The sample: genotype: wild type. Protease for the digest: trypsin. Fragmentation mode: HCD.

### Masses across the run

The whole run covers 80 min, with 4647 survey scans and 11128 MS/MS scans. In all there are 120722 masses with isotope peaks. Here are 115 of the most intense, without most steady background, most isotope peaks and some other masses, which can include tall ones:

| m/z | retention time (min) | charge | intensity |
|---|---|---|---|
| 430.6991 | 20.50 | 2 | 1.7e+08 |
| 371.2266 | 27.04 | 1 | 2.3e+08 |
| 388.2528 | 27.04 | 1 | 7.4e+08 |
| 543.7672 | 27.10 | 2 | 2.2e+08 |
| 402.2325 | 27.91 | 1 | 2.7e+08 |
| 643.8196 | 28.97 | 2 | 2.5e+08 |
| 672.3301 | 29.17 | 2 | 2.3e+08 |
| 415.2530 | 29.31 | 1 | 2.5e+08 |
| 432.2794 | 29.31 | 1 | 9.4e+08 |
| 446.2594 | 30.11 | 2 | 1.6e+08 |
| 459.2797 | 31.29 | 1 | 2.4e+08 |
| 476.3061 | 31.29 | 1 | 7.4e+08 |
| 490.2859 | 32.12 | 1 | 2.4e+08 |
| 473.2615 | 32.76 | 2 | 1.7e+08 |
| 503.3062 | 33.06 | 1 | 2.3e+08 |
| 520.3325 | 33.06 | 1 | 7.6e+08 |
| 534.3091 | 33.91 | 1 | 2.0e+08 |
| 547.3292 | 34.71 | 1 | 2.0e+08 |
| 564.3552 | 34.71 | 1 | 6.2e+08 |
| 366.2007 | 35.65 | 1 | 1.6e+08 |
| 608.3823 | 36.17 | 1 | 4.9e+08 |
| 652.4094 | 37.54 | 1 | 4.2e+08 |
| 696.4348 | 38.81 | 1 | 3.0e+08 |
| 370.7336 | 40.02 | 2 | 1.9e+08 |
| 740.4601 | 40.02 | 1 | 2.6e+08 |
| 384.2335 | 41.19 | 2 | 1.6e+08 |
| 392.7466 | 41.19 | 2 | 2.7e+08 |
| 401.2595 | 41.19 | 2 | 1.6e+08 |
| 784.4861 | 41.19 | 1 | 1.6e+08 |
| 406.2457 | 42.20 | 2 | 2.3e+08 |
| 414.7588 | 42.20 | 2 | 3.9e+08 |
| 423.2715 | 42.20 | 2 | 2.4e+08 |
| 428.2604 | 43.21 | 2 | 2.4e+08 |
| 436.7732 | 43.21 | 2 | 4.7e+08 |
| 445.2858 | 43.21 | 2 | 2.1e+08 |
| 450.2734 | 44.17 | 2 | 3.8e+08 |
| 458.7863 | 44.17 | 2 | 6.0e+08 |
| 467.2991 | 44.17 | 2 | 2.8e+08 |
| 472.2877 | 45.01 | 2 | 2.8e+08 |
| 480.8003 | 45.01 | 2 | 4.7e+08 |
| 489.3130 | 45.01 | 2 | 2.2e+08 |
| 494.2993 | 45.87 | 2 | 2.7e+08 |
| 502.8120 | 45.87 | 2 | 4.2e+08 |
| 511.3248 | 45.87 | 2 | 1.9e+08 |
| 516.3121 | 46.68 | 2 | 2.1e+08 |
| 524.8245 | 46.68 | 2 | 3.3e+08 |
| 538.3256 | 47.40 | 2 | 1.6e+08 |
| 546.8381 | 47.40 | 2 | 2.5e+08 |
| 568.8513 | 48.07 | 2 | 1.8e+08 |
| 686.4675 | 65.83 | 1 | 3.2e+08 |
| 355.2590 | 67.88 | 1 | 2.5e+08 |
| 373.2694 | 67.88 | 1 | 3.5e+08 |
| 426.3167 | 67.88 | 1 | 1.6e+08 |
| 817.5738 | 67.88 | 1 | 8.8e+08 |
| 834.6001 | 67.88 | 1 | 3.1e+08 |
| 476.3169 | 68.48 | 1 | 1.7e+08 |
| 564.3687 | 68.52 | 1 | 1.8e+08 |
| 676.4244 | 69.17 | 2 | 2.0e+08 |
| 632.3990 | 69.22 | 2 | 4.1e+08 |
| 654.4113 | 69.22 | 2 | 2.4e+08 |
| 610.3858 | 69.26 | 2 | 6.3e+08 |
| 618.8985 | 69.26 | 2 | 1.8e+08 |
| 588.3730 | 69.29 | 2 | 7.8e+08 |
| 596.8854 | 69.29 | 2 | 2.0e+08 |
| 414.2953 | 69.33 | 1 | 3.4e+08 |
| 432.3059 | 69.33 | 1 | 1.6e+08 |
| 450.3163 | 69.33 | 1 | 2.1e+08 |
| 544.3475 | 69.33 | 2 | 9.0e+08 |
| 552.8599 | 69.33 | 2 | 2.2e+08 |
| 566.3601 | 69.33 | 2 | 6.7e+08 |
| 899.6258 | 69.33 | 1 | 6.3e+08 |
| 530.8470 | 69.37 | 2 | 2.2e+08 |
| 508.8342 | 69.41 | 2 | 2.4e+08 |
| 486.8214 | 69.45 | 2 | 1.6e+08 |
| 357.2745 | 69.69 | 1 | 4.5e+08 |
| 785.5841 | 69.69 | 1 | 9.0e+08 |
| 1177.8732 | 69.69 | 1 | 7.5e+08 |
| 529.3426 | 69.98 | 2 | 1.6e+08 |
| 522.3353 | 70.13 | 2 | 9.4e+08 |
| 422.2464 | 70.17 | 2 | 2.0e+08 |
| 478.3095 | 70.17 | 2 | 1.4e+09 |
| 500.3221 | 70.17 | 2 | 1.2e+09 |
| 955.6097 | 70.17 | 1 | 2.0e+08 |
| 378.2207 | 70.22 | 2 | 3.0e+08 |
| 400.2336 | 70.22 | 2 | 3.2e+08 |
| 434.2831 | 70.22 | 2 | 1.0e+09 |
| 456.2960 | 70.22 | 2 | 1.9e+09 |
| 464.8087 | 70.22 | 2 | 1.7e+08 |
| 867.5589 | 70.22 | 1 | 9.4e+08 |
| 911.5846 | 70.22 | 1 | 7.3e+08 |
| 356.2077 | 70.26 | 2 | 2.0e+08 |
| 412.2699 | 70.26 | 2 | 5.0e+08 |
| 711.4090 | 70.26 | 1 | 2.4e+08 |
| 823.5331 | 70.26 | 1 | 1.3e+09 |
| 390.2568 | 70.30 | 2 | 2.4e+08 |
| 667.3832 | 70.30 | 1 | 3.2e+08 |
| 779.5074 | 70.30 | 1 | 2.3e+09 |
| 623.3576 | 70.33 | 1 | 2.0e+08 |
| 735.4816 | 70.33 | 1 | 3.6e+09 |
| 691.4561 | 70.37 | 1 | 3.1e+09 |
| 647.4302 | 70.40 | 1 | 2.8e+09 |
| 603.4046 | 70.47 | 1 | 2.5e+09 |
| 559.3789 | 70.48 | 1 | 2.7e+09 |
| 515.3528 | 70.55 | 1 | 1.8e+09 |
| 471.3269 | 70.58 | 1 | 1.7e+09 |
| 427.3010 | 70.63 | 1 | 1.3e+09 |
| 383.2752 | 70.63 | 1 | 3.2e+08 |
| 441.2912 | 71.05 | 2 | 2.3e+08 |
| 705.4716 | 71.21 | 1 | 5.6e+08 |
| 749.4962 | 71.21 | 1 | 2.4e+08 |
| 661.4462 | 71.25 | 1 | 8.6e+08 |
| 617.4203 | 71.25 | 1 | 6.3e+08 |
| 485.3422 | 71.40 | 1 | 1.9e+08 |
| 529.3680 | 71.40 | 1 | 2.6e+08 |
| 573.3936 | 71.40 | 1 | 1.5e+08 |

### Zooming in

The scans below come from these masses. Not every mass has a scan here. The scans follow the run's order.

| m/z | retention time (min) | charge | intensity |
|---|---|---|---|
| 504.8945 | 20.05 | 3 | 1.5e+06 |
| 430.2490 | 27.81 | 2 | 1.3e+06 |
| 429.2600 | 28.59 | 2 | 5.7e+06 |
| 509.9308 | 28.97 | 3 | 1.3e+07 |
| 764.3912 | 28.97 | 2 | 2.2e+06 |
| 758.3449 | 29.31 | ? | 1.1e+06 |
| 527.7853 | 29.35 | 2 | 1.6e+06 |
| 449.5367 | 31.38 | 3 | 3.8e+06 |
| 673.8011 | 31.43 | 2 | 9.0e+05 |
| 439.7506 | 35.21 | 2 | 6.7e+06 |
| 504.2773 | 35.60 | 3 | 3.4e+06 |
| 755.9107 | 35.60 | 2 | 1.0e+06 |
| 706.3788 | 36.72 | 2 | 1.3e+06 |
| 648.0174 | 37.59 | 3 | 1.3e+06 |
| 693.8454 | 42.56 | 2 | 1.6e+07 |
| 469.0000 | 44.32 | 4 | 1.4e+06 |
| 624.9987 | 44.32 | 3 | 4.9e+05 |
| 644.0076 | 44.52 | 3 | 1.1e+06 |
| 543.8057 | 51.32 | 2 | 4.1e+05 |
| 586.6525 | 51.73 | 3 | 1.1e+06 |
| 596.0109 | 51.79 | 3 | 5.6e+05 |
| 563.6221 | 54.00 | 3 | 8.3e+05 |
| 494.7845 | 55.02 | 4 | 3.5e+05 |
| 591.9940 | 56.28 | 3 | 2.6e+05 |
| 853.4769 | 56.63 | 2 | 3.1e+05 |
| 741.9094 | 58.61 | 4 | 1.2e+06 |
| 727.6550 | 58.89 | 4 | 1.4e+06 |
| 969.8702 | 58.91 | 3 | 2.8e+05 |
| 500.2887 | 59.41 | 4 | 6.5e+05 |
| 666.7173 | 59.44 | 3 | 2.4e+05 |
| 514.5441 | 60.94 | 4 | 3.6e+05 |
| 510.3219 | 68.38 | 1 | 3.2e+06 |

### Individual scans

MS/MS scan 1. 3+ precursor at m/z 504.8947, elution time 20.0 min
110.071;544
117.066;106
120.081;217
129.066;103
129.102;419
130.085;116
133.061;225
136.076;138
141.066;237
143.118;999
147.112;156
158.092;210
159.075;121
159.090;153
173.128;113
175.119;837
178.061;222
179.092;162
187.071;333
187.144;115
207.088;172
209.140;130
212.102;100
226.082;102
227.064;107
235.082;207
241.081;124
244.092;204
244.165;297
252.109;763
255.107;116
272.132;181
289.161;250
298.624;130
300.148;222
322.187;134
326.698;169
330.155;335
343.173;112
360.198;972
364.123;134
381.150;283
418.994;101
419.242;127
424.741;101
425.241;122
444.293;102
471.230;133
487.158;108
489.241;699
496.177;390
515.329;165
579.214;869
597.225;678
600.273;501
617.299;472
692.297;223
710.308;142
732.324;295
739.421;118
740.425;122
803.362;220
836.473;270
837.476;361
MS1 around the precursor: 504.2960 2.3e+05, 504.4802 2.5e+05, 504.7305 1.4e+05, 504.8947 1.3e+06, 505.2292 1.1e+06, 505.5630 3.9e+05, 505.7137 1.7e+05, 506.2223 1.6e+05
Putative peptide: (cam)-GHEDTIADQEANR
Confidence in the match: 0.75
Peak labels:
| m/z | ion |
|---|---|
| 110.071 | imm H |
| 158.092 | y1-NH3 |
| 159.075 | internal AD-CO |
| 175.119 | y1 |
| 187.071 | internal AD |
| 244.092 | internal DQ |
| 252.109 | b2 |
| 272.132 | y2-NH3 |
| 289.161 | y2 |
| 300.148 | y5-H2O++ |
| 343.173 | y3-NH3 |
| 360.198 | y3 |
| 381.150 | b3 |
| 471.230 | y4-H2O |
| 489.241 | y4 |
| 496.177 | b4 |
| 579.214 | b5-H2O |
| 597.225 | b5 |
| 600.273 | y5-NH3 |
| 617.299 | y5 |
| 692.297 | b6-H2O |
| 710.308 | b6 |
| 732.324 | y6 |
| 803.362 | y7 |

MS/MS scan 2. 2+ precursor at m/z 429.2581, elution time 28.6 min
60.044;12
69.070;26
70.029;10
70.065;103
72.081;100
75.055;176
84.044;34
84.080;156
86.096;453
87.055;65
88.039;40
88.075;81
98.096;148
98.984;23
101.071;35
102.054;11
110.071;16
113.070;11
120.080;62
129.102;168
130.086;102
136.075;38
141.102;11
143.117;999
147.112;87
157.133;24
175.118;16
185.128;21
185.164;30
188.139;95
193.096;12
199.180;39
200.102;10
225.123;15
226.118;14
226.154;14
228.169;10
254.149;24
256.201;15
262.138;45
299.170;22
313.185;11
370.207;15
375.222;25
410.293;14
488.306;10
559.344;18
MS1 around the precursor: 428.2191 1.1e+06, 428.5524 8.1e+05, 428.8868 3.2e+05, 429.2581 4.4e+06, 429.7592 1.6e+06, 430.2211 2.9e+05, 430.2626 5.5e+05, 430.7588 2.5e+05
Putative peptide: (cam)-IQALLDK
Confidence in the match: 0.65
Peak labels:
| m/z | ion |
|---|---|
| 84.044 | imm Q-NH3 |
| 84.080 | imm K-NH3 |
| 86.096 | imm L/I |
| 88.039 | imm D |
| 101.071 | imm Q |
| 129.102 | y1-H2O |
| 130.086 | y1-NH3 |
| 143.117 | a1 |
| 147.112 | y1 |
| 157.133 | internal AL-CO |
| 185.128 | internal AL |
| 200.102 | internal QA |
| 262.138 | y2 |
| 299.170 | b2 |
| 313.185 | internal QAL |
| 370.207 | b3 |
| 375.222 | y3 |
| 488.306 | y4 |
| 559.344 | y5 |

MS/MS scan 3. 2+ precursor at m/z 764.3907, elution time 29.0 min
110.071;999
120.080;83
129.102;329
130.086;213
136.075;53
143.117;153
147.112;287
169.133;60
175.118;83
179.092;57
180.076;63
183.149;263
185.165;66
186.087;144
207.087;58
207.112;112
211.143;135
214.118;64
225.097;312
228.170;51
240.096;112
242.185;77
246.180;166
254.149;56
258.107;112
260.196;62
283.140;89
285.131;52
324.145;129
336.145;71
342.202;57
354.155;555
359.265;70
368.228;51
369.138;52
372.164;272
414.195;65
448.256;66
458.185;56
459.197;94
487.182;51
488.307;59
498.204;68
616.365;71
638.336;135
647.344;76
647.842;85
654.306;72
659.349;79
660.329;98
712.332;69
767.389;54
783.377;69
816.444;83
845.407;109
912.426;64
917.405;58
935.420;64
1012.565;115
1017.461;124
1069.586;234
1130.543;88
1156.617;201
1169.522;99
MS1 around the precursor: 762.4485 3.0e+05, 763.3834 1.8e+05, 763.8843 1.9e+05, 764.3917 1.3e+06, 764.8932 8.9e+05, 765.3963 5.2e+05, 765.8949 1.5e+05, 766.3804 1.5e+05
Putative peptide: SFHSGPVAEQEIVK
Confidence in the match: 0.99
Peak labels:
| m/z | ion |
|---|---|
| 110.071 | imm H |
| 120.080 | imm F |
| 129.102 | y1-H2O |
| 130.086 | y1-NH3 |
| 147.112 | y1 |
| 207.087 | internal HS-H2O |
| 207.112 | a2 |
| 225.097 | internal HS |
| 228.170 | y2-H2O |
| 240.096 | internal EQ-H2O |
| 246.180 | y2 |
| 254.149 | internal GPV |
| 258.107 | internal EQ |
| 342.202 | internal EIV |
| 354.155 | b3-H2O |
| 359.265 | y3 |
| 372.164 | b3 |
| 458.185 | internal AEQE |
| 459.197 | b4 |
| 488.307 | y4 |
| 498.204 | b5-H2O |
| 616.365 | y5 |
| 638.336 | y12-H2O++ |
| 647.344 | y12++ |
| 647.842 | y12++ iso1 |
| 654.306 | internal PVAEQE |
| 783.377 | b8 |
| 816.444 | y7 |
| 912.426 | b9 |
| 1012.565 | y9 |
| 1069.586 | y10 |
| 1156.617 | y11 |
| 1169.522 | b11 |

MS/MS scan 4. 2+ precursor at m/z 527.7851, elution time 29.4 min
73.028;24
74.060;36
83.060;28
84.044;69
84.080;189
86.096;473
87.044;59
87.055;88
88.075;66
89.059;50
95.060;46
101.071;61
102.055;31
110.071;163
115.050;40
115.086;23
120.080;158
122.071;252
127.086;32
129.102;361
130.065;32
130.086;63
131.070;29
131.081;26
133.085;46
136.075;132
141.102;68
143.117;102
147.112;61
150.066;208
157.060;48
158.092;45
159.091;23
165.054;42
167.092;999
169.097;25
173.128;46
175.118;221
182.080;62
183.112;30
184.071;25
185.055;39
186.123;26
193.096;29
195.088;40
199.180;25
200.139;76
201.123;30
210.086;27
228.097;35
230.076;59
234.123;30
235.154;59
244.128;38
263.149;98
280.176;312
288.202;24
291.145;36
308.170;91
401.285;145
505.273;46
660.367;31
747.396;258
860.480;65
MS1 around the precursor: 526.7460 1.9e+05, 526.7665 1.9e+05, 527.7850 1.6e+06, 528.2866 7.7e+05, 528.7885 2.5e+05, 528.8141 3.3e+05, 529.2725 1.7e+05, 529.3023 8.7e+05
Putative peptide: (cam)-HLSSGDLLR
Confidence in the match: 0.75
Other candidates: H(cam)LSSGDLLR (confidence 0.15)
Peak labels (best match):
| m/z | ion |
|---|---|
| 86.096 | imm L/I |
| 110.071 | imm H |
| 158.092 | y1-NH3 |
| 167.092 | a1 |
| 173.128 | internal LS-CO |
| 175.118 | y1 |
| 183.112 | internal LS-H2O |
| 195.088 | b1 |
| 201.123 | internal LS |
| 280.176 | a2 |
| 288.202 | y2 |
| 308.170 | b2 |
| 401.285 | y3 |
| 660.367 | y6 |
| 747.396 | y7 |
| 860.480 | y8 |

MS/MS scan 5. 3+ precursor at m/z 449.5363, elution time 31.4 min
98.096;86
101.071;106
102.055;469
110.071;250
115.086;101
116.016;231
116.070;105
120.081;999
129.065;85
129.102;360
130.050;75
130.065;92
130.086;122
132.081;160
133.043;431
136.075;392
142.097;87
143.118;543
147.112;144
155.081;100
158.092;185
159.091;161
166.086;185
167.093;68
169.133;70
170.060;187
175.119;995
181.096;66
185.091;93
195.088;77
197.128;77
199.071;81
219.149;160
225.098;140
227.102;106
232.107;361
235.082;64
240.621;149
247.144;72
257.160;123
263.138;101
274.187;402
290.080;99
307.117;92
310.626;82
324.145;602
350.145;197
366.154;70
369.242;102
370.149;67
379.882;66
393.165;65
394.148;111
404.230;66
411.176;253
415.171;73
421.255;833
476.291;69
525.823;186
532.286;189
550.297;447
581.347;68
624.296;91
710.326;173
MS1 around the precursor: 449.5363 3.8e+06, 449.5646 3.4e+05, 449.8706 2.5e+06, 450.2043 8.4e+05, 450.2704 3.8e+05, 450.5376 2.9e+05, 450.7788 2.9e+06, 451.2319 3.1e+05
Putative peptide: WHSPEC(cam)EFVR
Confidence in the match: 0.99
Peak labels:
| m/z | ion |
|---|---|
| 102.055 | imm E |
| 110.071 | imm H |
| 120.081 | imm F |
| 133.043 | imm C(cam) |
| 158.092 | y1-NH3 |
| 159.091 | imm W |
| 175.119 | y1 |
| 185.091 | internal SP |
| 219.149 | internal FV-CO |
| 225.098 | internal HS |
| 227.102 | internal PE |
| 247.144 | internal FV |
| 257.160 | y2-NH3 |
| 274.187 | y2 |
| 290.080 | internal EC(cam) |
| 324.145 | b2 |
| 393.165 | b3-H2O |
| 404.230 | y3-NH3 |
| 411.176 | b3 |
| 421.255 | y3 |
| 532.286 | y4-H2O |
| 550.297 | y4 |
| 710.326 | y5 |

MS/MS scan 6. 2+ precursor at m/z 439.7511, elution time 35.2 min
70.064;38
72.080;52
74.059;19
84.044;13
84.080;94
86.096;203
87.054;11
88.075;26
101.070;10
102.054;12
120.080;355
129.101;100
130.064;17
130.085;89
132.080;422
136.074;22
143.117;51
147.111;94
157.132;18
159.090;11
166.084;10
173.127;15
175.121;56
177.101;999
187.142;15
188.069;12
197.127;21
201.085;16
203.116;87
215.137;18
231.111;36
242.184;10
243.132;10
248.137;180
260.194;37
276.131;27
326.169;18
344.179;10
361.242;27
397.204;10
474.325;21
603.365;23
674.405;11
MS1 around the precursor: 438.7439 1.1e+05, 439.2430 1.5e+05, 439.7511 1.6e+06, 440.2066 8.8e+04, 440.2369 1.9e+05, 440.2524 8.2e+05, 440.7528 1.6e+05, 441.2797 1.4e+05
Putative peptide: (cam)-FAELTLK
Confidence in the match: 0.75
Peak labels:
| m/z | ion |
|---|---|
| 74.059 | imm T |
| 84.044 | imm E-H2O |
| 84.080 | imm K-NH3 |
| 86.096 | imm L/I |
| 102.054 | imm E |
| 120.080 | imm F |
| 129.101 | y1-H2O |
| 130.085 | y1-NH3 |
| 147.111 | y1 |
| 177.101 | a1 |
| 187.142 | internal LT-CO |
| 197.127 | internal LT-H2O |
| 201.085 | internal AE |
| 215.137 | internal LT |
| 242.184 | y2-H2O |
| 243.132 | internal EL |
| 248.137 | a2 |
| 260.194 | y2 |
| 276.131 | b2 |
| 326.169 | internal ELT-H2O |
| 344.179 | internal ELT |
| 361.242 | y3 |
| 474.325 | y4 |
| 603.365 | y5 |
| 674.405 | y6 |

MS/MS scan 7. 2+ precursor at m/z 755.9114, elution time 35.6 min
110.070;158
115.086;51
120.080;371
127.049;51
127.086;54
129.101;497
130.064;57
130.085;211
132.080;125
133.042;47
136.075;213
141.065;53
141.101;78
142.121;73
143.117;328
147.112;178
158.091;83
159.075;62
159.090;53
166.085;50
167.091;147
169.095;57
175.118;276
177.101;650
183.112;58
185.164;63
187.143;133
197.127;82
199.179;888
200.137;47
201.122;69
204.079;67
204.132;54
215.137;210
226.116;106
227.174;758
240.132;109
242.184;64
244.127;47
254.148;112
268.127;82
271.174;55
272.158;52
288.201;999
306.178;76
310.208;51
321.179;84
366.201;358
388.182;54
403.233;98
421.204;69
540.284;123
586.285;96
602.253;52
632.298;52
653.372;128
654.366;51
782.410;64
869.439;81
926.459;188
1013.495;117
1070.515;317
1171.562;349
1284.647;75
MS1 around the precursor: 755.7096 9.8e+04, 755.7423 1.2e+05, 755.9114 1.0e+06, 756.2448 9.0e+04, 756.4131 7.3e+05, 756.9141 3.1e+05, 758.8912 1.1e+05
Putative peptide: LLITGSGSELHDLR
Confidence in the match: 0.99
Peak labels:
| m/z | ion |
|---|---|
| 110.070 | imm H |
| 141.065 | internal TG-H2O |
| 158.091 | y1-NH3 |
| 159.075 | internal TG |
| 175.118 | y1 |
| 187.143 | internal IT-CO |
| 197.127 | internal IT-H2O |
| 199.179 | a2 |
| 215.137 | internal IT |
| 227.174 | b2 |
| 254.148 | internal ITG-H2O |
| 271.174 | y2-NH3 |
| 272.158 | internal ITG |
| 288.201 | y2 |
| 540.284 | y4 |
| 586.285 | y11++ |
| 653.372 | y5 |
| 782.410 | y6 |
| 869.439 | y7 |
| 926.459 | y8 |
| 1013.495 | y9 |
| 1070.515 | y10 |
| 1171.562 | y11 |
| 1284.647 | y12 |

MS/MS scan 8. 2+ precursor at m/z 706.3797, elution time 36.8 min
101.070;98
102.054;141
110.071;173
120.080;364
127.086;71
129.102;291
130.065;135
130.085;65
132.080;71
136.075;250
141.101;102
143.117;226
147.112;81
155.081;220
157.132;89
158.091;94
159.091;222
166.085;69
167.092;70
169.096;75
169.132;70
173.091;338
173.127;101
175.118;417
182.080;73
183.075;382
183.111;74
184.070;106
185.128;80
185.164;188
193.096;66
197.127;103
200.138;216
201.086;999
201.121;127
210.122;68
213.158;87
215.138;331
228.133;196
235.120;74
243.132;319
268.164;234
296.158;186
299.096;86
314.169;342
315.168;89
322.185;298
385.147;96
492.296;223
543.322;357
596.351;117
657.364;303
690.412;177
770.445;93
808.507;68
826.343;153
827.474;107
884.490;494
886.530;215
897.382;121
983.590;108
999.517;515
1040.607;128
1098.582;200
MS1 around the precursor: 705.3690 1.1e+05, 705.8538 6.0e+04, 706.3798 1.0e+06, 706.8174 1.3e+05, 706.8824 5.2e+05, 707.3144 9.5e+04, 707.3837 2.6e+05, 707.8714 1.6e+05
Putative peptide: EAIVDGGINPASLR
Confidence in the match: 0.99
Peak labels:
| m/z | ion |
|---|---|
| 102.054 | a1 |
| 141.101 | internal PA-CO |
| 157.132 | internal AI-CO |
| 158.091 | y1-NH3 |
| 169.096 | internal PA |
| 173.091 | a2 |
| 173.127 | internal SL-CO |
| 175.118 | y1 |
| 183.075 | b2-H2O |
| 183.111 | internal SL-H2O |
| 185.128 | internal AI |
| 185.164 | internal IV-CO |
| 200.138 | internal IN-CO |
| 201.086 | b2 |
| 201.121 | internal SL |
| 213.158 | internal IV |
| 228.133 | internal IN |
| 296.158 | b3-H2O |
| 314.169 | b3 |
| 543.322 | y5 |
| 657.364 | y6 |
| 770.445 | y7 |
| 827.474 | y8 |
| 884.490 | y9 |
| 999.517 | y10 |
| 1098.582 | y11 |

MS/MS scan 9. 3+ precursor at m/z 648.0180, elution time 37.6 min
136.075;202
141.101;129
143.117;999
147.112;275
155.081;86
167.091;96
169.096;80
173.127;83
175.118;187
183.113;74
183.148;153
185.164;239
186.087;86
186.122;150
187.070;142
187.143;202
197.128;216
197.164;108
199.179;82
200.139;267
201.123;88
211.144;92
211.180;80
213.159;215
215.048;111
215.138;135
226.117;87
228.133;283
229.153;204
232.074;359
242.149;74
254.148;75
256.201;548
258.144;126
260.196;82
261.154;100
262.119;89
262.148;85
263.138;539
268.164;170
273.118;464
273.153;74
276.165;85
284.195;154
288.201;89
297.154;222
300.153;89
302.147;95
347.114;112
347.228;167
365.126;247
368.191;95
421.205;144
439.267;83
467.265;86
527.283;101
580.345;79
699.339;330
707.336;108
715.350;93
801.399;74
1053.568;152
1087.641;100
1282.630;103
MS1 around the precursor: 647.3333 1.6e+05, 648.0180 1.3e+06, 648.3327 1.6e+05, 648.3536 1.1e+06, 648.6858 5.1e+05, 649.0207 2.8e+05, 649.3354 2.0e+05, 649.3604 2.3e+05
Putative peptide: KVITAFNDGLNH(cam)LDSLK
Confidence in the match: 0.30
Other candidates: KVITAFNDGLNHLD(cam)SLK (confidence 0.05)
Peak labels (best match):
| m/z | ion |
|---|---|
| 147.112 | y1 |
| 211.144 | b2-NH3 |
| 260.196 | y2 |
| 347.228 | y3 |
| 527.283 | y9++ |
| 715.350 | y12++ |
| 801.399 | y14++ |
| 1053.568 | y9 |
| 1282.630 | y11 |

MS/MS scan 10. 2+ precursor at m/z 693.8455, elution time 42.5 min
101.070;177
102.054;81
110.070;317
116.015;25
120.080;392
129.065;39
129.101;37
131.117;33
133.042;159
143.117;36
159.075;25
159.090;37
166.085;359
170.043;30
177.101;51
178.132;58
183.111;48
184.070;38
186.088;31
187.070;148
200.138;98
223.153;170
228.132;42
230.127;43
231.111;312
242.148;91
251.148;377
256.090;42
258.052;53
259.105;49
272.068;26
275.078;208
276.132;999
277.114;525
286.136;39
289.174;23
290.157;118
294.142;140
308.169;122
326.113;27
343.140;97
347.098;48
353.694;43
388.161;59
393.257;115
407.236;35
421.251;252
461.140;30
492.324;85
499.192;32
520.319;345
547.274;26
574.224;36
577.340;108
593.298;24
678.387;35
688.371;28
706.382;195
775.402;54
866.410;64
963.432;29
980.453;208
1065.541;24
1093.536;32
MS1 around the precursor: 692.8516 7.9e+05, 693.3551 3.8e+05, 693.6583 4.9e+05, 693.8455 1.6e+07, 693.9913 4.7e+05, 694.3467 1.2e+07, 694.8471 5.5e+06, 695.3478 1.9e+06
Putative peptide: HLGIVGEC(cam)NIQF
Confidence in the match: 0.99
Peak labels:
| m/z | ion |
|---|---|
| 101.070 | imm Q |
| 102.054 | imm E |
| 110.070 | imm H |
| 120.080 | imm F |
| 133.042 | imm C(cam) |
| 159.075 | internal GE-CO |
| 166.085 | y1 |
| 187.070 | internal GE |
| 200.138 | internal NI-CO |
| 223.153 | a2 |
| 228.132 | internal NI |
| 242.148 | internal IQ |
| 251.148 | b2 |
| 275.078 | internal C(cam)N |
| 276.132 | y2-H2O |
| 277.114 | y2-NH3 |
| 286.136 | internal VGE |
| 289.174 | b6++ |
| 290.157 | b3-H2O |
| 294.142 | y2 |
| 308.169 | b3 |
| 347.098 | internal GEC(cam) |
| 353.694 | b7++ |
| 388.161 | internal C(cam)NI |
| 393.257 | a4 |
| 421.251 | b4 |
| 461.140 | internal GEC(cam)N |
| 492.324 | a5 |
| 520.319 | b5 |
| 547.274 | b10++ |
| 577.340 | b6 |
| 678.387 | a7 |
| 688.371 | b7-H2O |
| 706.382 | b7 |
| 866.410 | b8 |
| 963.432 | b9-NH3 |
| 980.453 | b9 |
| 1065.541 | a10 |
| 1093.536 | b10 |

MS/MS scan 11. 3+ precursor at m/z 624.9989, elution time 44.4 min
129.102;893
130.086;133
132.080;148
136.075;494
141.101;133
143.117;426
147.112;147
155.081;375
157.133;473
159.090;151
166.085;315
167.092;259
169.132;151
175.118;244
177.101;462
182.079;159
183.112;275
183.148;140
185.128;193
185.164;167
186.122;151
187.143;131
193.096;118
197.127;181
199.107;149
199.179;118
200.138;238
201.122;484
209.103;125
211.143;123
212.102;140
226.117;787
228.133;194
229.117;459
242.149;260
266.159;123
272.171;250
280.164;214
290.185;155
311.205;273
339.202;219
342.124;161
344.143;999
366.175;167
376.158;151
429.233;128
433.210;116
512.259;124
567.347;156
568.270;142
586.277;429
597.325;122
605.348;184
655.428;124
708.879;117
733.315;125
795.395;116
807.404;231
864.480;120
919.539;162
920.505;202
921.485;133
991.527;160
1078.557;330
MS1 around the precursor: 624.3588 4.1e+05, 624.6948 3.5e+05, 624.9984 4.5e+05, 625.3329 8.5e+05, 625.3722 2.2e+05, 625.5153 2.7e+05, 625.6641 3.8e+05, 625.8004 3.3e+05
Putative peptide: LDDLPGALSALSDLHAHK
Confidence in the match: 0.99
Peak labels:
| m/z | ion |
|---|---|
| 129.102 | y1-H2O |
| 130.086 | y1-NH3 |
| 147.112 | y1 |
| 201.122 | a2 |
| 226.117 | internal PGA |
| 229.117 | b2 |
| 242.149 | internal GAL |
| 266.159 | y2-H2O |
| 339.202 | internal LPGA |
| 344.143 | b3 |
| 366.175 | internal DLH |
| 429.233 | internal LSDL |
| 605.348 | y5 |
| 708.879 | y14++ |
| 807.404 | y7 |
| 991.527 | y9 |
| 1078.557 | y10 |

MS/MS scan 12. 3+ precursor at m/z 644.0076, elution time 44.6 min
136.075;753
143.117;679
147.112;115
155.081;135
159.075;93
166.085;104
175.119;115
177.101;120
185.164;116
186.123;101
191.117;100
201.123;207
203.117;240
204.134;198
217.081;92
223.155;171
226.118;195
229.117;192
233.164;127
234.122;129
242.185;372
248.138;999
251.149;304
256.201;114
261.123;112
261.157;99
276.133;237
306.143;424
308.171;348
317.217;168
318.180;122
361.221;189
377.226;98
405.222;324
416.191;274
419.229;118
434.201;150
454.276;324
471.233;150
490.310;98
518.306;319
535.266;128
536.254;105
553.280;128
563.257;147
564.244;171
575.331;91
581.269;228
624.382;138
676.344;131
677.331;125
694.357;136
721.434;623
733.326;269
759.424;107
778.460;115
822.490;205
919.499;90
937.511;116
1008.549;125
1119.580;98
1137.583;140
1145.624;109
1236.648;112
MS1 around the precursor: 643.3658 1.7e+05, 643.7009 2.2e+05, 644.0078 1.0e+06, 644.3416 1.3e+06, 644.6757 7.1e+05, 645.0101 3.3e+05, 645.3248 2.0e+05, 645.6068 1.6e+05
Putative peptide: (cam)-AFTGFIVEADTPGIHIGK
Confidence in the match: 0.70
Peak labels:
| m/z | ion |
|---|---|
| 147.112 | y1 |
| 186.123 | y2-H2O |
| 204.134 | y2 |
| 248.138 | a2 |
| 276.133 | b2 |
| 306.143 | internal FTG |
| 308.171 | internal GIH |
| 317.217 | y3 |
| 318.180 | internal GFI |
| 361.221 | y7++ |
| 405.222 | internal PGIH |
| 416.191 | b4-H2O |
| 419.229 | internal TGFI |
| 434.201 | b4 |
| 454.276 | y4 |
| 518.306 | internal PGIHI |
| 563.257 | b5-H2O |
| 575.331 | internal PGIHIG |
| 581.269 | b5 |
| 624.382 | y6 |
| 676.344 | b6-H2O |
| 694.357 | b6 |
| 721.434 | y7 |
| 822.490 | y8 |
| 919.499 | y9-H2O |
| 937.511 | y9 |
| 1008.549 | y10 |
| 1119.580 | y11-H2O |
| 1137.583 | y11 |
| 1236.648 | y12 |

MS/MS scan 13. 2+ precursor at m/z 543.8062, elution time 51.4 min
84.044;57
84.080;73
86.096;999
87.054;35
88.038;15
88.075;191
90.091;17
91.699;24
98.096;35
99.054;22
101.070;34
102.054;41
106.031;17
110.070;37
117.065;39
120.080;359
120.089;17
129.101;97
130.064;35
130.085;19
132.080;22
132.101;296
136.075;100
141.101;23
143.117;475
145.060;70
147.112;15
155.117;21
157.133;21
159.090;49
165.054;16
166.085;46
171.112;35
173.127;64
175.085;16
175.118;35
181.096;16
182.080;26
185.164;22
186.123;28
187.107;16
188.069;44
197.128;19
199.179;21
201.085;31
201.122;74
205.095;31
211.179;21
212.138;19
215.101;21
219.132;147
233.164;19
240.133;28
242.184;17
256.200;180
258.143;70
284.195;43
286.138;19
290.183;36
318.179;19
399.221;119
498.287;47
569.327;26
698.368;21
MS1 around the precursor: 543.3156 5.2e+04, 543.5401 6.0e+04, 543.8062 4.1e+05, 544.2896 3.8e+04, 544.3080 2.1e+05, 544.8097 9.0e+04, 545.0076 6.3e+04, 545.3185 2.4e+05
Putative peptide: (cam)-LLDVAELGSL
Confidence in the match: 0.90
Peak labels:
| m/z | ion |
|---|---|
| 84.044 | imm E-H2O |
| 86.096 | imm L/I |
| 88.038 | imm D |
| 102.054 | imm E |
| 117.065 | internal GS-CO |
| 132.101 | y1 |
| 143.117 | a1 |
| 145.060 | internal GS |
| 171.112 | b1 |
| 187.107 | internal DV-CO |
| 201.085 | internal AE |
| 201.122 | y2-H2O |
| 215.101 | internal DV |
| 219.132 | y2 |
| 256.200 | a2 |
| 258.143 | y3-H2O |
| 284.195 | b2 |
| 286.138 | internal DVA |
| 399.221 | b3 |
| 498.287 | b4 |
| 569.327 | b5 |
| 698.368 | b6 |

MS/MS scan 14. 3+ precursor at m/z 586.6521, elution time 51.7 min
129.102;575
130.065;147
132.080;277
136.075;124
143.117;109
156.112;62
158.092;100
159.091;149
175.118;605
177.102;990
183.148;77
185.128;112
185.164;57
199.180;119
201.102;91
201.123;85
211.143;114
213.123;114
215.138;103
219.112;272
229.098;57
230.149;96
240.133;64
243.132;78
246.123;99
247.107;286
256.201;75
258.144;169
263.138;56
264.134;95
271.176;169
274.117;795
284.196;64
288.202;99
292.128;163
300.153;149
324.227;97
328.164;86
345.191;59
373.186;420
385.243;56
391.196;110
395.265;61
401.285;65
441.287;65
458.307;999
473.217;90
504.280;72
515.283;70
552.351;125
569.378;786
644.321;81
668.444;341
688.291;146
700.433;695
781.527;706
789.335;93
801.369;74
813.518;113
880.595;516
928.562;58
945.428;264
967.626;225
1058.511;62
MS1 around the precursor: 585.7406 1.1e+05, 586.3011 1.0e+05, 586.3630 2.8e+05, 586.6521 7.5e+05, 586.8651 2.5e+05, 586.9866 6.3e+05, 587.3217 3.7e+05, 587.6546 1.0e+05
Putative peptide: (cam)-VTKEEWDIIEGLIR
Confidence in the match: 0.70
Peak labels:
| m/z | ion |
|---|---|
| 129.102 | a1 |
| 158.092 | y1-NH3 |
| 159.091 | imm W |
| 175.118 | y1 |
| 230.149 | a2 |
| 240.133 | b2-H2O |
| 258.144 | b2 |
| 271.176 | y2-NH3 |
| 284.196 | internal GLI |
| 288.202 | y2 |
| 300.153 | internal IEG |
| 401.285 | y3 |
| 458.307 | y4 |
| 473.217 | b7++ |
| 515.283 | b4 |
| 644.321 | b5 |
| 700.433 | y6 |
| 813.518 | y7 |
| 945.428 | b7 |
| 1058.511 | b8 |

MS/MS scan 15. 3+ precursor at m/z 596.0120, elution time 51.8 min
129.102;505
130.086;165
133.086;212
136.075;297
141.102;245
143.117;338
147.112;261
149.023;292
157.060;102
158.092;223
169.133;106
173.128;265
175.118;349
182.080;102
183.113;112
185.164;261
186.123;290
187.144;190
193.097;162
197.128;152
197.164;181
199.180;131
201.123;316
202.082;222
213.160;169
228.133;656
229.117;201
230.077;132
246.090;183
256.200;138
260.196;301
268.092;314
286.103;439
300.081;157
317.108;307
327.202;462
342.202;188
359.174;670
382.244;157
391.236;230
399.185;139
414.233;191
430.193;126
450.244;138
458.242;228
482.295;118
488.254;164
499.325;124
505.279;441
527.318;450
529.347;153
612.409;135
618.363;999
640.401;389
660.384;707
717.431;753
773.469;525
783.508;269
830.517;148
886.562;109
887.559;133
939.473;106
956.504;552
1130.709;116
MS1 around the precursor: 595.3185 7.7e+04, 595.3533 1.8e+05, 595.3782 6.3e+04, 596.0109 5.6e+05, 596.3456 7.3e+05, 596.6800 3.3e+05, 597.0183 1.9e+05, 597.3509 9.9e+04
Putative peptide: (cam)-KLDILSNDLVINMLK
Confidence in the match: 0.85
Peak labels:
| m/z | ion |
|---|---|
| 129.102 | y1-H2O |
| 130.086 | y1-NH3 |
| 141.102 | b2-H2O++ |
| 147.112 | y1 |
| 186.123 | b1 |
| 260.196 | y2 |
| 317.108 | internal SND |
| 327.202 | internal VIN |
| 342.202 | internal LDI |
| 359.174 | internal INM |
| 391.236 | y3 |
| 414.233 | b3 |
| 430.193 | internal LSND |
| 458.242 | internal VINM |
| 488.254 | y4-NH3 |
| 499.325 | a4 |
| 505.279 | y4 |
| 527.318 | b4 |
| 612.409 | a5 |
| 618.363 | y5 |
| 640.401 | b5 |
| 717.431 | y6 |
| 830.517 | y7 |
| 939.473 | b8-NH3 |
| 956.504 | b8 |

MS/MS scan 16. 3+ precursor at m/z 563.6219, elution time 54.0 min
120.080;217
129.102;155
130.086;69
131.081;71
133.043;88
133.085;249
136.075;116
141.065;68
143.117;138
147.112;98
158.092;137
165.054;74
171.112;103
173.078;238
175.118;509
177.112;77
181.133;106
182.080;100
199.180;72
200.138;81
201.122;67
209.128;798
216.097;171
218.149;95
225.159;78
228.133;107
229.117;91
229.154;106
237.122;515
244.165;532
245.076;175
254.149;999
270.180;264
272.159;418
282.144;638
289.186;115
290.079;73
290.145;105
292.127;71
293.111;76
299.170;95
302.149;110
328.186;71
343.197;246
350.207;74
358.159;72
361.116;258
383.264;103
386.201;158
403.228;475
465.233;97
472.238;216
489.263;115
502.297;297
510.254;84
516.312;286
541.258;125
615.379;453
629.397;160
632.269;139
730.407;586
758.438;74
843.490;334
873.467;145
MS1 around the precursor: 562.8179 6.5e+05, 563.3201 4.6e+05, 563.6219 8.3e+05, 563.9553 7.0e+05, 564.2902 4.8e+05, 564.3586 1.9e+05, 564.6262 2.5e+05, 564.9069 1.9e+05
Putative peptide: (cam)-TIAEC(cam)LADELINAAK
Confidence in the match: 0.75
Peak labels:
| m/z | ion |
|---|---|
| 129.102 | y1-H2O |
| 130.086 | y1-NH3 |
| 131.081 | a1 |
| 133.043 | imm C(cam) |
| 147.112 | y1 |
| 200.138 | y2-H2O |
| 201.122 | y2-NH3 |
| 218.149 | y2 |
| 244.165 | a2 |
| 254.149 | b2-H2O |
| 272.159 | b2 |
| 289.186 | y3 |
| 299.170 | internal INA |
| 343.197 | b3 |
| 358.159 | internal DEL |
| 361.116 | internal AEC(cam) |
| 386.201 | y4-NH3 |
| 403.228 | y4 |
| 472.238 | b4 |
| 516.312 | y5 |
| 629.397 | y6 |
| 632.269 | b5 |
| 758.438 | y7 |
| 873.467 | y8 |

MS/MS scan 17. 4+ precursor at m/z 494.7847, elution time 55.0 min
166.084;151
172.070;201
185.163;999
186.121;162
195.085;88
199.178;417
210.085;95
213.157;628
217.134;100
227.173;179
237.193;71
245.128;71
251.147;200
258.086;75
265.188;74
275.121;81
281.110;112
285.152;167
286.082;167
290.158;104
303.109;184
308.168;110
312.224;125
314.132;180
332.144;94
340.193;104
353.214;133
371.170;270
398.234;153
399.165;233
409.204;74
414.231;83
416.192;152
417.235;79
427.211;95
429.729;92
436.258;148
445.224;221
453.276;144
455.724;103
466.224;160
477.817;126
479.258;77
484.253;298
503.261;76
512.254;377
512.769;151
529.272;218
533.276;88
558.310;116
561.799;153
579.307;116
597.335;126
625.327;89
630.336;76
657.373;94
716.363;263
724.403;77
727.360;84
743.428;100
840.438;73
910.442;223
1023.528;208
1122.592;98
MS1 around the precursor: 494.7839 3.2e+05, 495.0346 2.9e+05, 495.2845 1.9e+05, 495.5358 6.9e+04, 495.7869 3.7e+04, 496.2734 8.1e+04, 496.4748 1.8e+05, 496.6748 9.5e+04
Putative peptide: LLGNMIVIVLGHHLGKDF
Confidence in the match: 0.99
Peak labels:
| m/z | ion |
|---|---|
| 166.084 | y1 |
| 199.178 | a2 |
| 227.173 | b2 |
| 281.110 | y2 |
| 285.152 | internal LGN |
| 290.158 | y5++ |
| 303.109 | internal GNM |
| 308.168 | internal LGH |
| 312.224 | internal VIV |
| 332.144 | internal GHH |
| 398.234 | b4 |
| 409.204 | y3 |
| 414.231 | internal LGKD |
| 416.192 | internal LGNM |
| 427.211 | y7++ |
| 436.258 | internal HLGK |
| 445.224 | internal LGHH |
| 455.724 | y8++ |
| 466.224 | y4 |
| 503.261 | y9-H2O++ |
| 529.272 | b5 |
| 561.799 | y10++ |
| 579.307 | y5 |
| 625.327 | b6-NH3 |
| 716.363 | y6 |
| 724.403 | b7-NH3 |
| 910.442 | y8 |
| 1023.528 | y9 |
| 1122.592 | y10 |

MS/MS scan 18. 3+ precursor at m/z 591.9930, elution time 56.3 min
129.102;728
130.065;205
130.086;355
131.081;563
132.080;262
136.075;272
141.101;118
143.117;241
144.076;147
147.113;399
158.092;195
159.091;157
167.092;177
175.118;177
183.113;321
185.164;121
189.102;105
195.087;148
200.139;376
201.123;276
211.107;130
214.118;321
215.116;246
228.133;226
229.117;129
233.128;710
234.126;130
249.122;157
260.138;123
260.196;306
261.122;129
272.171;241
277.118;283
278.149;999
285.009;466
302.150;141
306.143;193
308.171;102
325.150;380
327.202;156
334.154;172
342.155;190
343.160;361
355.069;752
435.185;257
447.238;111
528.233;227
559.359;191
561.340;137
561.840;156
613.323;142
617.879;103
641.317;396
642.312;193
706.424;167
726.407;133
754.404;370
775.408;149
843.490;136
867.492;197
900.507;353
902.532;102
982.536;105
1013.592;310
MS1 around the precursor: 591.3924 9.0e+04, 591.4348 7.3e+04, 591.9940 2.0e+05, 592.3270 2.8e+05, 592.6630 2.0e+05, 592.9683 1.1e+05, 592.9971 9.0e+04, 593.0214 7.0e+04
Putative peptide: (cam)-TFEVNILGHFWIIK
Confidence in the match: 0.70
Peak labels:
| m/z | ion |
|---|---|
| 129.102 | y1-H2O |
| 130.086 | y1-NH3 |
| 131.081 | a1 |
| 147.113 | y1 |
| 159.091 | imm W |
| 260.196 | y2 |
| 278.149 | a2 |
| 306.143 | b2 |
| 308.171 | internal LGH |
| 325.150 | internal EVN-H2O |
| 327.202 | internal VNI |
| 342.155 | internal GHF |
| 343.160 | internal EVN |
| 435.185 | b3 |
| 447.238 | internal FWI |
| 528.233 | internal GHFW |
| 559.359 | y4 |
| 706.424 | y5 |
| 726.407 | y12-NH3++ |
| 843.490 | y6 |
| 900.507 | y7 |
| 1013.592 | y8 |

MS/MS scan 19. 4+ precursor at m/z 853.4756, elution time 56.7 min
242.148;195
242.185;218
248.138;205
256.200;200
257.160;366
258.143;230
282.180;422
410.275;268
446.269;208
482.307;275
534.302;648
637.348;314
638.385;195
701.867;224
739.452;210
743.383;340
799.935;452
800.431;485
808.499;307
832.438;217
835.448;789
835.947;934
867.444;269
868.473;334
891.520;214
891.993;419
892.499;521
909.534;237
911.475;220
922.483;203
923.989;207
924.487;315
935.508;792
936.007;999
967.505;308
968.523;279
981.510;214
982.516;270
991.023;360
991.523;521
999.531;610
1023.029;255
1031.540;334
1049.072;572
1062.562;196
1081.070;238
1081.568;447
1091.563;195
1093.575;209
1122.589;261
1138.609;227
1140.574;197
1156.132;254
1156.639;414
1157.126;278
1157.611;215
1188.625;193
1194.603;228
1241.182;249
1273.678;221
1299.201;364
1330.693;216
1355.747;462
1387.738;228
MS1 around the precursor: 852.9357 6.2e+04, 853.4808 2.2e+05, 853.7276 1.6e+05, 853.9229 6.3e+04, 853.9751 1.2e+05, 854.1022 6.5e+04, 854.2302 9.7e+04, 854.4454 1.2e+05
Putative peptide: QVPALKIDGITIVQSLAIM(ox)EYLEETRPIPR picked at isotope +1
Confidence in the match: 0.90
Peak labels:
| m/z | ion |
|---|---|
| 482.307 | y4 |
| 637.348 | y10++ |
| 701.867 | y11++ |
| 739.452 | y6 |
| 835.448 | y14-CH4SO++ |
| 835.947 | y14-CH4SO++ iso1 |
| 867.444 | y14++ |
| 891.993 | y15-CH4SO++ |
| 892.499 | y15-CH4SO++ iso1 |
| 923.989 | y15++ |
| 924.487 | y15++ iso1 |
| 935.508 | y16-CH4SO++ |
| 936.007 | y16-CH4SO++ iso1 |
| 967.505 | y16++ |
| 999.531 | y17-CH4SO++ |
| 1023.029 | y17-NH3++ |
| 1031.540 | y17++ |
| 1049.072 | y18-CH4SO++ |
| 1081.070 | y18++ |
| 1081.568 | y18++ iso1 |
| 1273.678 | y10 |
| 1330.693 | y23++ |

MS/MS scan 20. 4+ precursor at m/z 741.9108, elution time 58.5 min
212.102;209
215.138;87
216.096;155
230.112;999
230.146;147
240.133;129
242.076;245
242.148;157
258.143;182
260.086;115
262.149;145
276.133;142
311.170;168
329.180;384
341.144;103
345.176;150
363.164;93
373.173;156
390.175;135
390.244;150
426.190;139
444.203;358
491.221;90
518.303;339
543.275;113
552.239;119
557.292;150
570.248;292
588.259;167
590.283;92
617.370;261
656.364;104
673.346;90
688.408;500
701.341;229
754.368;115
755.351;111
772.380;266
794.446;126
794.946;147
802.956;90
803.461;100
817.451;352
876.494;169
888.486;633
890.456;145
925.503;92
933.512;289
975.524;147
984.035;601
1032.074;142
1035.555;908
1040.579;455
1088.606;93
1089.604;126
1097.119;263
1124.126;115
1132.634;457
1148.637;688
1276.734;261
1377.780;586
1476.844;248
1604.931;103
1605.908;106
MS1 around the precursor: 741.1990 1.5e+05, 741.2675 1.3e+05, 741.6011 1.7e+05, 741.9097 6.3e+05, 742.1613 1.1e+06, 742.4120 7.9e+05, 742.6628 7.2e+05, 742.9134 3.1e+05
Putative peptide: (cam)-TAVDSGIALLTNFQVTKLFAEAVQKSR
Confidence in the match: 0.60
Peak labels:
| m/z | ion |
|---|---|
| 212.102 | b2-H2O |
| 215.138 | internal LT |
| 216.096 | internal TN |
| 230.112 | b2 |
| 240.133 | internal SGI-H2O |
| 242.076 | internal DSG-H2O |
| 242.148 | internal GIA |
| 258.143 | internal SGI |
| 260.086 | internal DSG |
| 262.149 | y2 |
| 276.133 | internal FQ |
| 311.170 | b3-H2O |
| 329.180 | b3 |
| 363.164 | internal TNF |
| 373.173 | internal AVDS |
| 390.175 | internal NFQ |
| 390.244 | y3 |
| 444.203 | b4 |
| 491.221 | internal TNFQ |
| 518.303 | y4 |
| 570.248 | b6-H2O |
| 588.259 | b6 |
| 617.370 | y5 |
| 656.364 | y17+++ |
| 673.346 | a7 |
| 688.408 | y6 |
| 701.341 | b7 |
| 754.368 | b8-H2O |
| 772.380 | b8 |
| 794.446 | y14-NH3++ |
| 794.946 | y14-NH3++ iso1 |
| 802.956 | y14++ |
| 803.461 | y14++ iso1 |
| 817.451 | y7 |
| 876.494 | y15++ |
| 888.486 | y8 |
| 933.512 | y16++ |
| 975.524 | y17-NH3++ |
| 984.035 | y17++ |
| 1035.555 | y9 |
| 1040.579 | y18++ |
| 1088.606 | y19-NH3++ |
| 1097.119 | y19++ |
| 1124.126 | y20-NH3++ |
| 1132.634 | y20++ |
| 1148.637 | y10 |
| 1276.734 | y11 |
| 1377.780 | y12 |
| 1476.844 | y13 |

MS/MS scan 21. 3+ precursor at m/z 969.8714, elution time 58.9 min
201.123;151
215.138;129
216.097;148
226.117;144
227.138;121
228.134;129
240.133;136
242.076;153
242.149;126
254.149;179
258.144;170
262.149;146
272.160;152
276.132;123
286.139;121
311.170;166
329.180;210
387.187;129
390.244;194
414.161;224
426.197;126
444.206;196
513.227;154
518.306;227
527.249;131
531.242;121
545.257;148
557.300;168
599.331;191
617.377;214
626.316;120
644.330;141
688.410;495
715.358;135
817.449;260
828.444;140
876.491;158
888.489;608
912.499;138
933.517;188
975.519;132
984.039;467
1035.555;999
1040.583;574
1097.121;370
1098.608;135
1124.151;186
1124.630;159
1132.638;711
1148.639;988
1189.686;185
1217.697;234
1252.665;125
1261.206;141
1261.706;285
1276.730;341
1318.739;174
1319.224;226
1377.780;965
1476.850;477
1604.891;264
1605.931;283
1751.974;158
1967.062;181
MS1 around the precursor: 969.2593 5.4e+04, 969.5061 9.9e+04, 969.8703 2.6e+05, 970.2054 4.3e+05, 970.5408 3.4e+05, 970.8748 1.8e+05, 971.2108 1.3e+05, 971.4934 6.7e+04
Putative peptide: TAVDSGIALLTNFQVTKLFAEAVQKSR
Confidence in the match: 0.99
Peak labels:
| m/z | ion |
|---|---|
| 201.123 | internal VT |
| 215.138 | internal LT |
| 216.097 | internal TN |
| 228.134 | internal QV |
| 240.133 | internal SGI-H2O |
| 242.149 | internal GIA |
| 254.149 | b3-H2O |
| 258.144 | internal SGI |
| 262.149 | y2 |
| 272.160 | b3 |
| 276.132 | internal FQ |
| 286.139 | internal AVD |
| 311.170 | internal LTN-H2O |
| 329.180 | internal LTN |
| 387.187 | b4 |
| 390.244 | y3 |
| 513.227 | b6-H2O |
| 518.306 | y4 |
| 531.242 | b6 |
| 617.377 | y5 |
| 626.316 | b7-H2O |
| 644.330 | b7 |
| 688.410 | y6 |
| 715.358 | b8 |
| 817.449 | y7 |
| 828.444 | b9 |
| 876.491 | y15++ |
| 888.489 | y8 |
| 933.517 | y16++ |
| 975.519 | y17-NH3++ |
| 984.039 | y17++ |
| 1035.555 | y9 |
| 1040.583 | y18++ |
| 1097.121 | y19++ |
| 1132.638 | y20++ |
| 1148.639 | y10 |
| 1217.697 | y22++ |
| 1261.206 | y23++ |
| 1261.706 | y23++ iso1 |
| 1276.730 | y11 |
| 1318.739 | y24++ |
| 1377.780 | y12 |
| 1476.850 | y13 |
| 1604.891 | y14 |
| 1751.974 | y15 |
| 1967.062 | y17 |

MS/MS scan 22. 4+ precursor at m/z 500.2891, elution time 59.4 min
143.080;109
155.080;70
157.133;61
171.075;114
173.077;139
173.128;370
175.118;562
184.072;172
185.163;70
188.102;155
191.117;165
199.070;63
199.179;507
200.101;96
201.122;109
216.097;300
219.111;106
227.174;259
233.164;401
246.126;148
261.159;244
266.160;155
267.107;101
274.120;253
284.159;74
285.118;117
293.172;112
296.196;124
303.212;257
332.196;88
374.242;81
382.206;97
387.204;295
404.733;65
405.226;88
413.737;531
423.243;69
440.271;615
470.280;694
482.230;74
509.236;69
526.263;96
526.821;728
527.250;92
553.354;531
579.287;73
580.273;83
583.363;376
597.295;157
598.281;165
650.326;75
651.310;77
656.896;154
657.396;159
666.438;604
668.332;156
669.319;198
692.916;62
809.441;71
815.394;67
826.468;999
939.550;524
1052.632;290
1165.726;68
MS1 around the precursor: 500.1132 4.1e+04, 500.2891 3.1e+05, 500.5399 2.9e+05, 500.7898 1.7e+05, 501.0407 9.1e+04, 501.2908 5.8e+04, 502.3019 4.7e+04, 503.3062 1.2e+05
Putative peptide: NTSLAGAAFLLLC(cam)LLHKR
Confidence in the match: 0.99
Peak labels:
| m/z | ion |
|---|---|
| 143.080 | internal AA |
| 173.128 | internal SL-CO |
| 175.118 | y1 |
| 188.102 | a2 |
| 191.117 | internal AF-CO |
| 199.070 | b2-NH3 |
| 199.179 | internal LL-CO |
| 200.101 | internal AGA |
| 201.122 | internal SL |
| 216.097 | b2 |
| 219.111 | internal AF |
| 227.174 | internal LL |
| 233.164 | internal FL-CO |
| 246.126 | internal LC(cam)-CO |
| 261.159 | internal FL |
| 266.160 | internal HK |
| 274.120 | internal LC(cam) |
| 285.118 | b3-H2O |
| 303.212 | y2 |
| 332.196 | internal AFL |
| 374.242 | internal FLL |
| 387.204 | internal LLC(cam) |
| 405.226 | y6-NH3++ |
| 413.737 | y6++ |
| 423.243 | y3-NH3 |
| 440.271 | y3 |
| 470.280 | y7++ |
| 526.263 | b6-H2O |
| 526.821 | y8++ |
| 553.354 | y4 |
| 583.363 | y9++ |
| 597.295 | b7-H2O |
| 598.281 | b7-NH3 |
| 656.896 | y10++ |
| 657.396 | y10++ iso1 |
| 666.438 | y5 |
| 668.332 | b8-H2O |
| 669.319 | b8-NH3 |
| 809.441 | y6-NH3 |
| 815.394 | b9-H2O |
| 826.468 | y6 |
| 939.550 | y7 |
| 1052.632 | y8 |
| 1165.726 | y9 |

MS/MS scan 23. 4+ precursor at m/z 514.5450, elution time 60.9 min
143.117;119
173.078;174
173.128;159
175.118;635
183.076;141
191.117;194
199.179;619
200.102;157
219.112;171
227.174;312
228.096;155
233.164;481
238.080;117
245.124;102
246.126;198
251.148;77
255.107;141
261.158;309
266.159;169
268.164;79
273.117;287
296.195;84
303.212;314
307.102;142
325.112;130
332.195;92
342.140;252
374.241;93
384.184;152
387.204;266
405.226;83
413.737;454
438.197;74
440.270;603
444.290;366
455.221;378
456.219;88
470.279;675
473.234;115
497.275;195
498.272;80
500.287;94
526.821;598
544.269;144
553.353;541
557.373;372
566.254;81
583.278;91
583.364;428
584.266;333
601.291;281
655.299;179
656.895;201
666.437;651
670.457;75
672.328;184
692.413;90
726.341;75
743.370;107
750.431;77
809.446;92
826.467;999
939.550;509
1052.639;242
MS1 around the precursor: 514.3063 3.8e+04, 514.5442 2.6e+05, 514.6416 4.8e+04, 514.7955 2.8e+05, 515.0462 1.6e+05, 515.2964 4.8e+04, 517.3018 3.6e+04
Against scan 22, the neutral mass is about 57.02 Da heavier. Recurring here: scan 22's y6, y6++, y7, y7++, y8, y8++, y9++ and y10++. Moved by the same mass: that scan's b2 to 273.117.
Putative peptide: (cam)-NTSLAGAAFLLLC(cam)LLHKR
Confidence in the match: 0.65
Peak labels:
| m/z | ion |
|---|---|
| 175.118 | y1 |
| 191.117 | internal AF-CO |
| 199.179 | internal LL-CO |
| 200.102 | internal AGA |
| 219.112 | internal AF |
| 227.174 | internal LL |
| 233.164 | internal FL-CO |
| 245.124 | a2 |
| 251.148 | internal LH |
| 255.107 | b2-H2O |
| 261.158 | internal FL |
| 266.159 | internal HK |
| 273.117 | b2 |
| 303.212 | y2 |
| 332.195 | internal AFL |
| 342.140 | b3-H2O |
| 374.241 | internal FLL |
| 387.204 | internal LLC(cam) |
| 405.226 | y6-NH3++ |
| 413.737 | y6++ |
| 440.270 | y3 |
| 455.221 | b4-H2O |
| 470.279 | y7++ |
| 473.234 | b4 |
| 500.287 | internal LLLC(cam) |
| 526.821 | y8++ |
| 544.269 | b5 |
| 553.353 | y4 |
| 583.278 | b6-H2O |
| 583.364 | y9++ |
| 584.266 | b6-NH3 |
| 601.291 | b6 |
| 655.299 | b7-NH3 |
| 656.895 | y10++ |
| 666.437 | y5 |
| 672.328 | b7 |
| 692.413 | y11++ |
| 726.341 | b8-NH3 |
| 743.370 | b8 |
| 809.446 | y6-NH3 |
| 826.467 | y6 |
| 939.550 | y7 |
| 1052.639 | y8 |

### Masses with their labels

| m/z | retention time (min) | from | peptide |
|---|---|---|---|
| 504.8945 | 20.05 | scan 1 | (cam)-GHEDTIADQEANR (uncertain) |
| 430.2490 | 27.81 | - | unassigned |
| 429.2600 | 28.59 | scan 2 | (cam)-IQALLDK (uncertain) |
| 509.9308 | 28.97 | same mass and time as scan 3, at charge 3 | SFHSGPVAEQEIVK |
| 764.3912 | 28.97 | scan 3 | SFHSGPVAEQEIVK |
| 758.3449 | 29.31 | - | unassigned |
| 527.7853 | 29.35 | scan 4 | (cam)-HLSSGDLLR (site uncertain) |
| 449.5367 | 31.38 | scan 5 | WHSPEC(cam)EFVR |
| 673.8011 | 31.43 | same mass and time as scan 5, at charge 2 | WHSPEC(cam)EFVR |
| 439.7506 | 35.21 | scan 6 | (cam)-FAELTLK (uncertain) |
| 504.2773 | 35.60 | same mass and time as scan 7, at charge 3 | LLITGSGSELHDLR |
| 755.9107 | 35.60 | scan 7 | LLITGSGSELHDLR |
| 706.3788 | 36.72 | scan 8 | EAIVDGGINPASLR |
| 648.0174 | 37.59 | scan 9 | KVITAFNDGLNH(cam)LDSLK (only a guess) |
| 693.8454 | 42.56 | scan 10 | HLGIVGEC(cam)NIQF |
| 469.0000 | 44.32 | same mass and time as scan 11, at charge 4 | LDDLPGALSALSDLHAHK |
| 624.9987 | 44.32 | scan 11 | LDDLPGALSALSDLHAHK |
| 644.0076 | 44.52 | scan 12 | (cam)-AFTGFIVEADTPGIHIGK (uncertain) |
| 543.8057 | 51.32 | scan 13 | (cam)-LLDVAELGSL |
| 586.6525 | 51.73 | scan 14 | (cam)-VTKEEWDIIEGLIR (uncertain) |
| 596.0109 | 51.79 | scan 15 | (cam)-KLDILSNDLVINMLK |
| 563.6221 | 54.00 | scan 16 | (cam)-TIAEC(cam)LADELINAAK (uncertain) |
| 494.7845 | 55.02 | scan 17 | LLGNMIVIVLGHHLGKDF |
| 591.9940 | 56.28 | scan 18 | (cam)-TFEVNILGHFWIIK (uncertain) |
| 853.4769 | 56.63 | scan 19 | QVPALKIDGITIVQSLAIM(ox)EYLEETRPIPR picked at isotope +1 |
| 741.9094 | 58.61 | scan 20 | (cam)-TAVDSGIALLTNFQVTKLFAEAVQKSR (uncertain) |
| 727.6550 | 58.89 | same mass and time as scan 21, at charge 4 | TAVDSGIALLTNFQVTKLFAEAVQKSR |
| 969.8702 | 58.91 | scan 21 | TAVDSGIALLTNFQVTKLFAEAVQKSR |
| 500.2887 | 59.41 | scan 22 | NTSLAGAAFLLLC(cam)LLHKR |
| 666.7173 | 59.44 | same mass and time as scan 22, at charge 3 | NTSLAGAAFLLLC(cam)LLHKR |
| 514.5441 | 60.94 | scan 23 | (cam)-NTSLAGAAFLLLC(cam)LLHKR (uncertain) |
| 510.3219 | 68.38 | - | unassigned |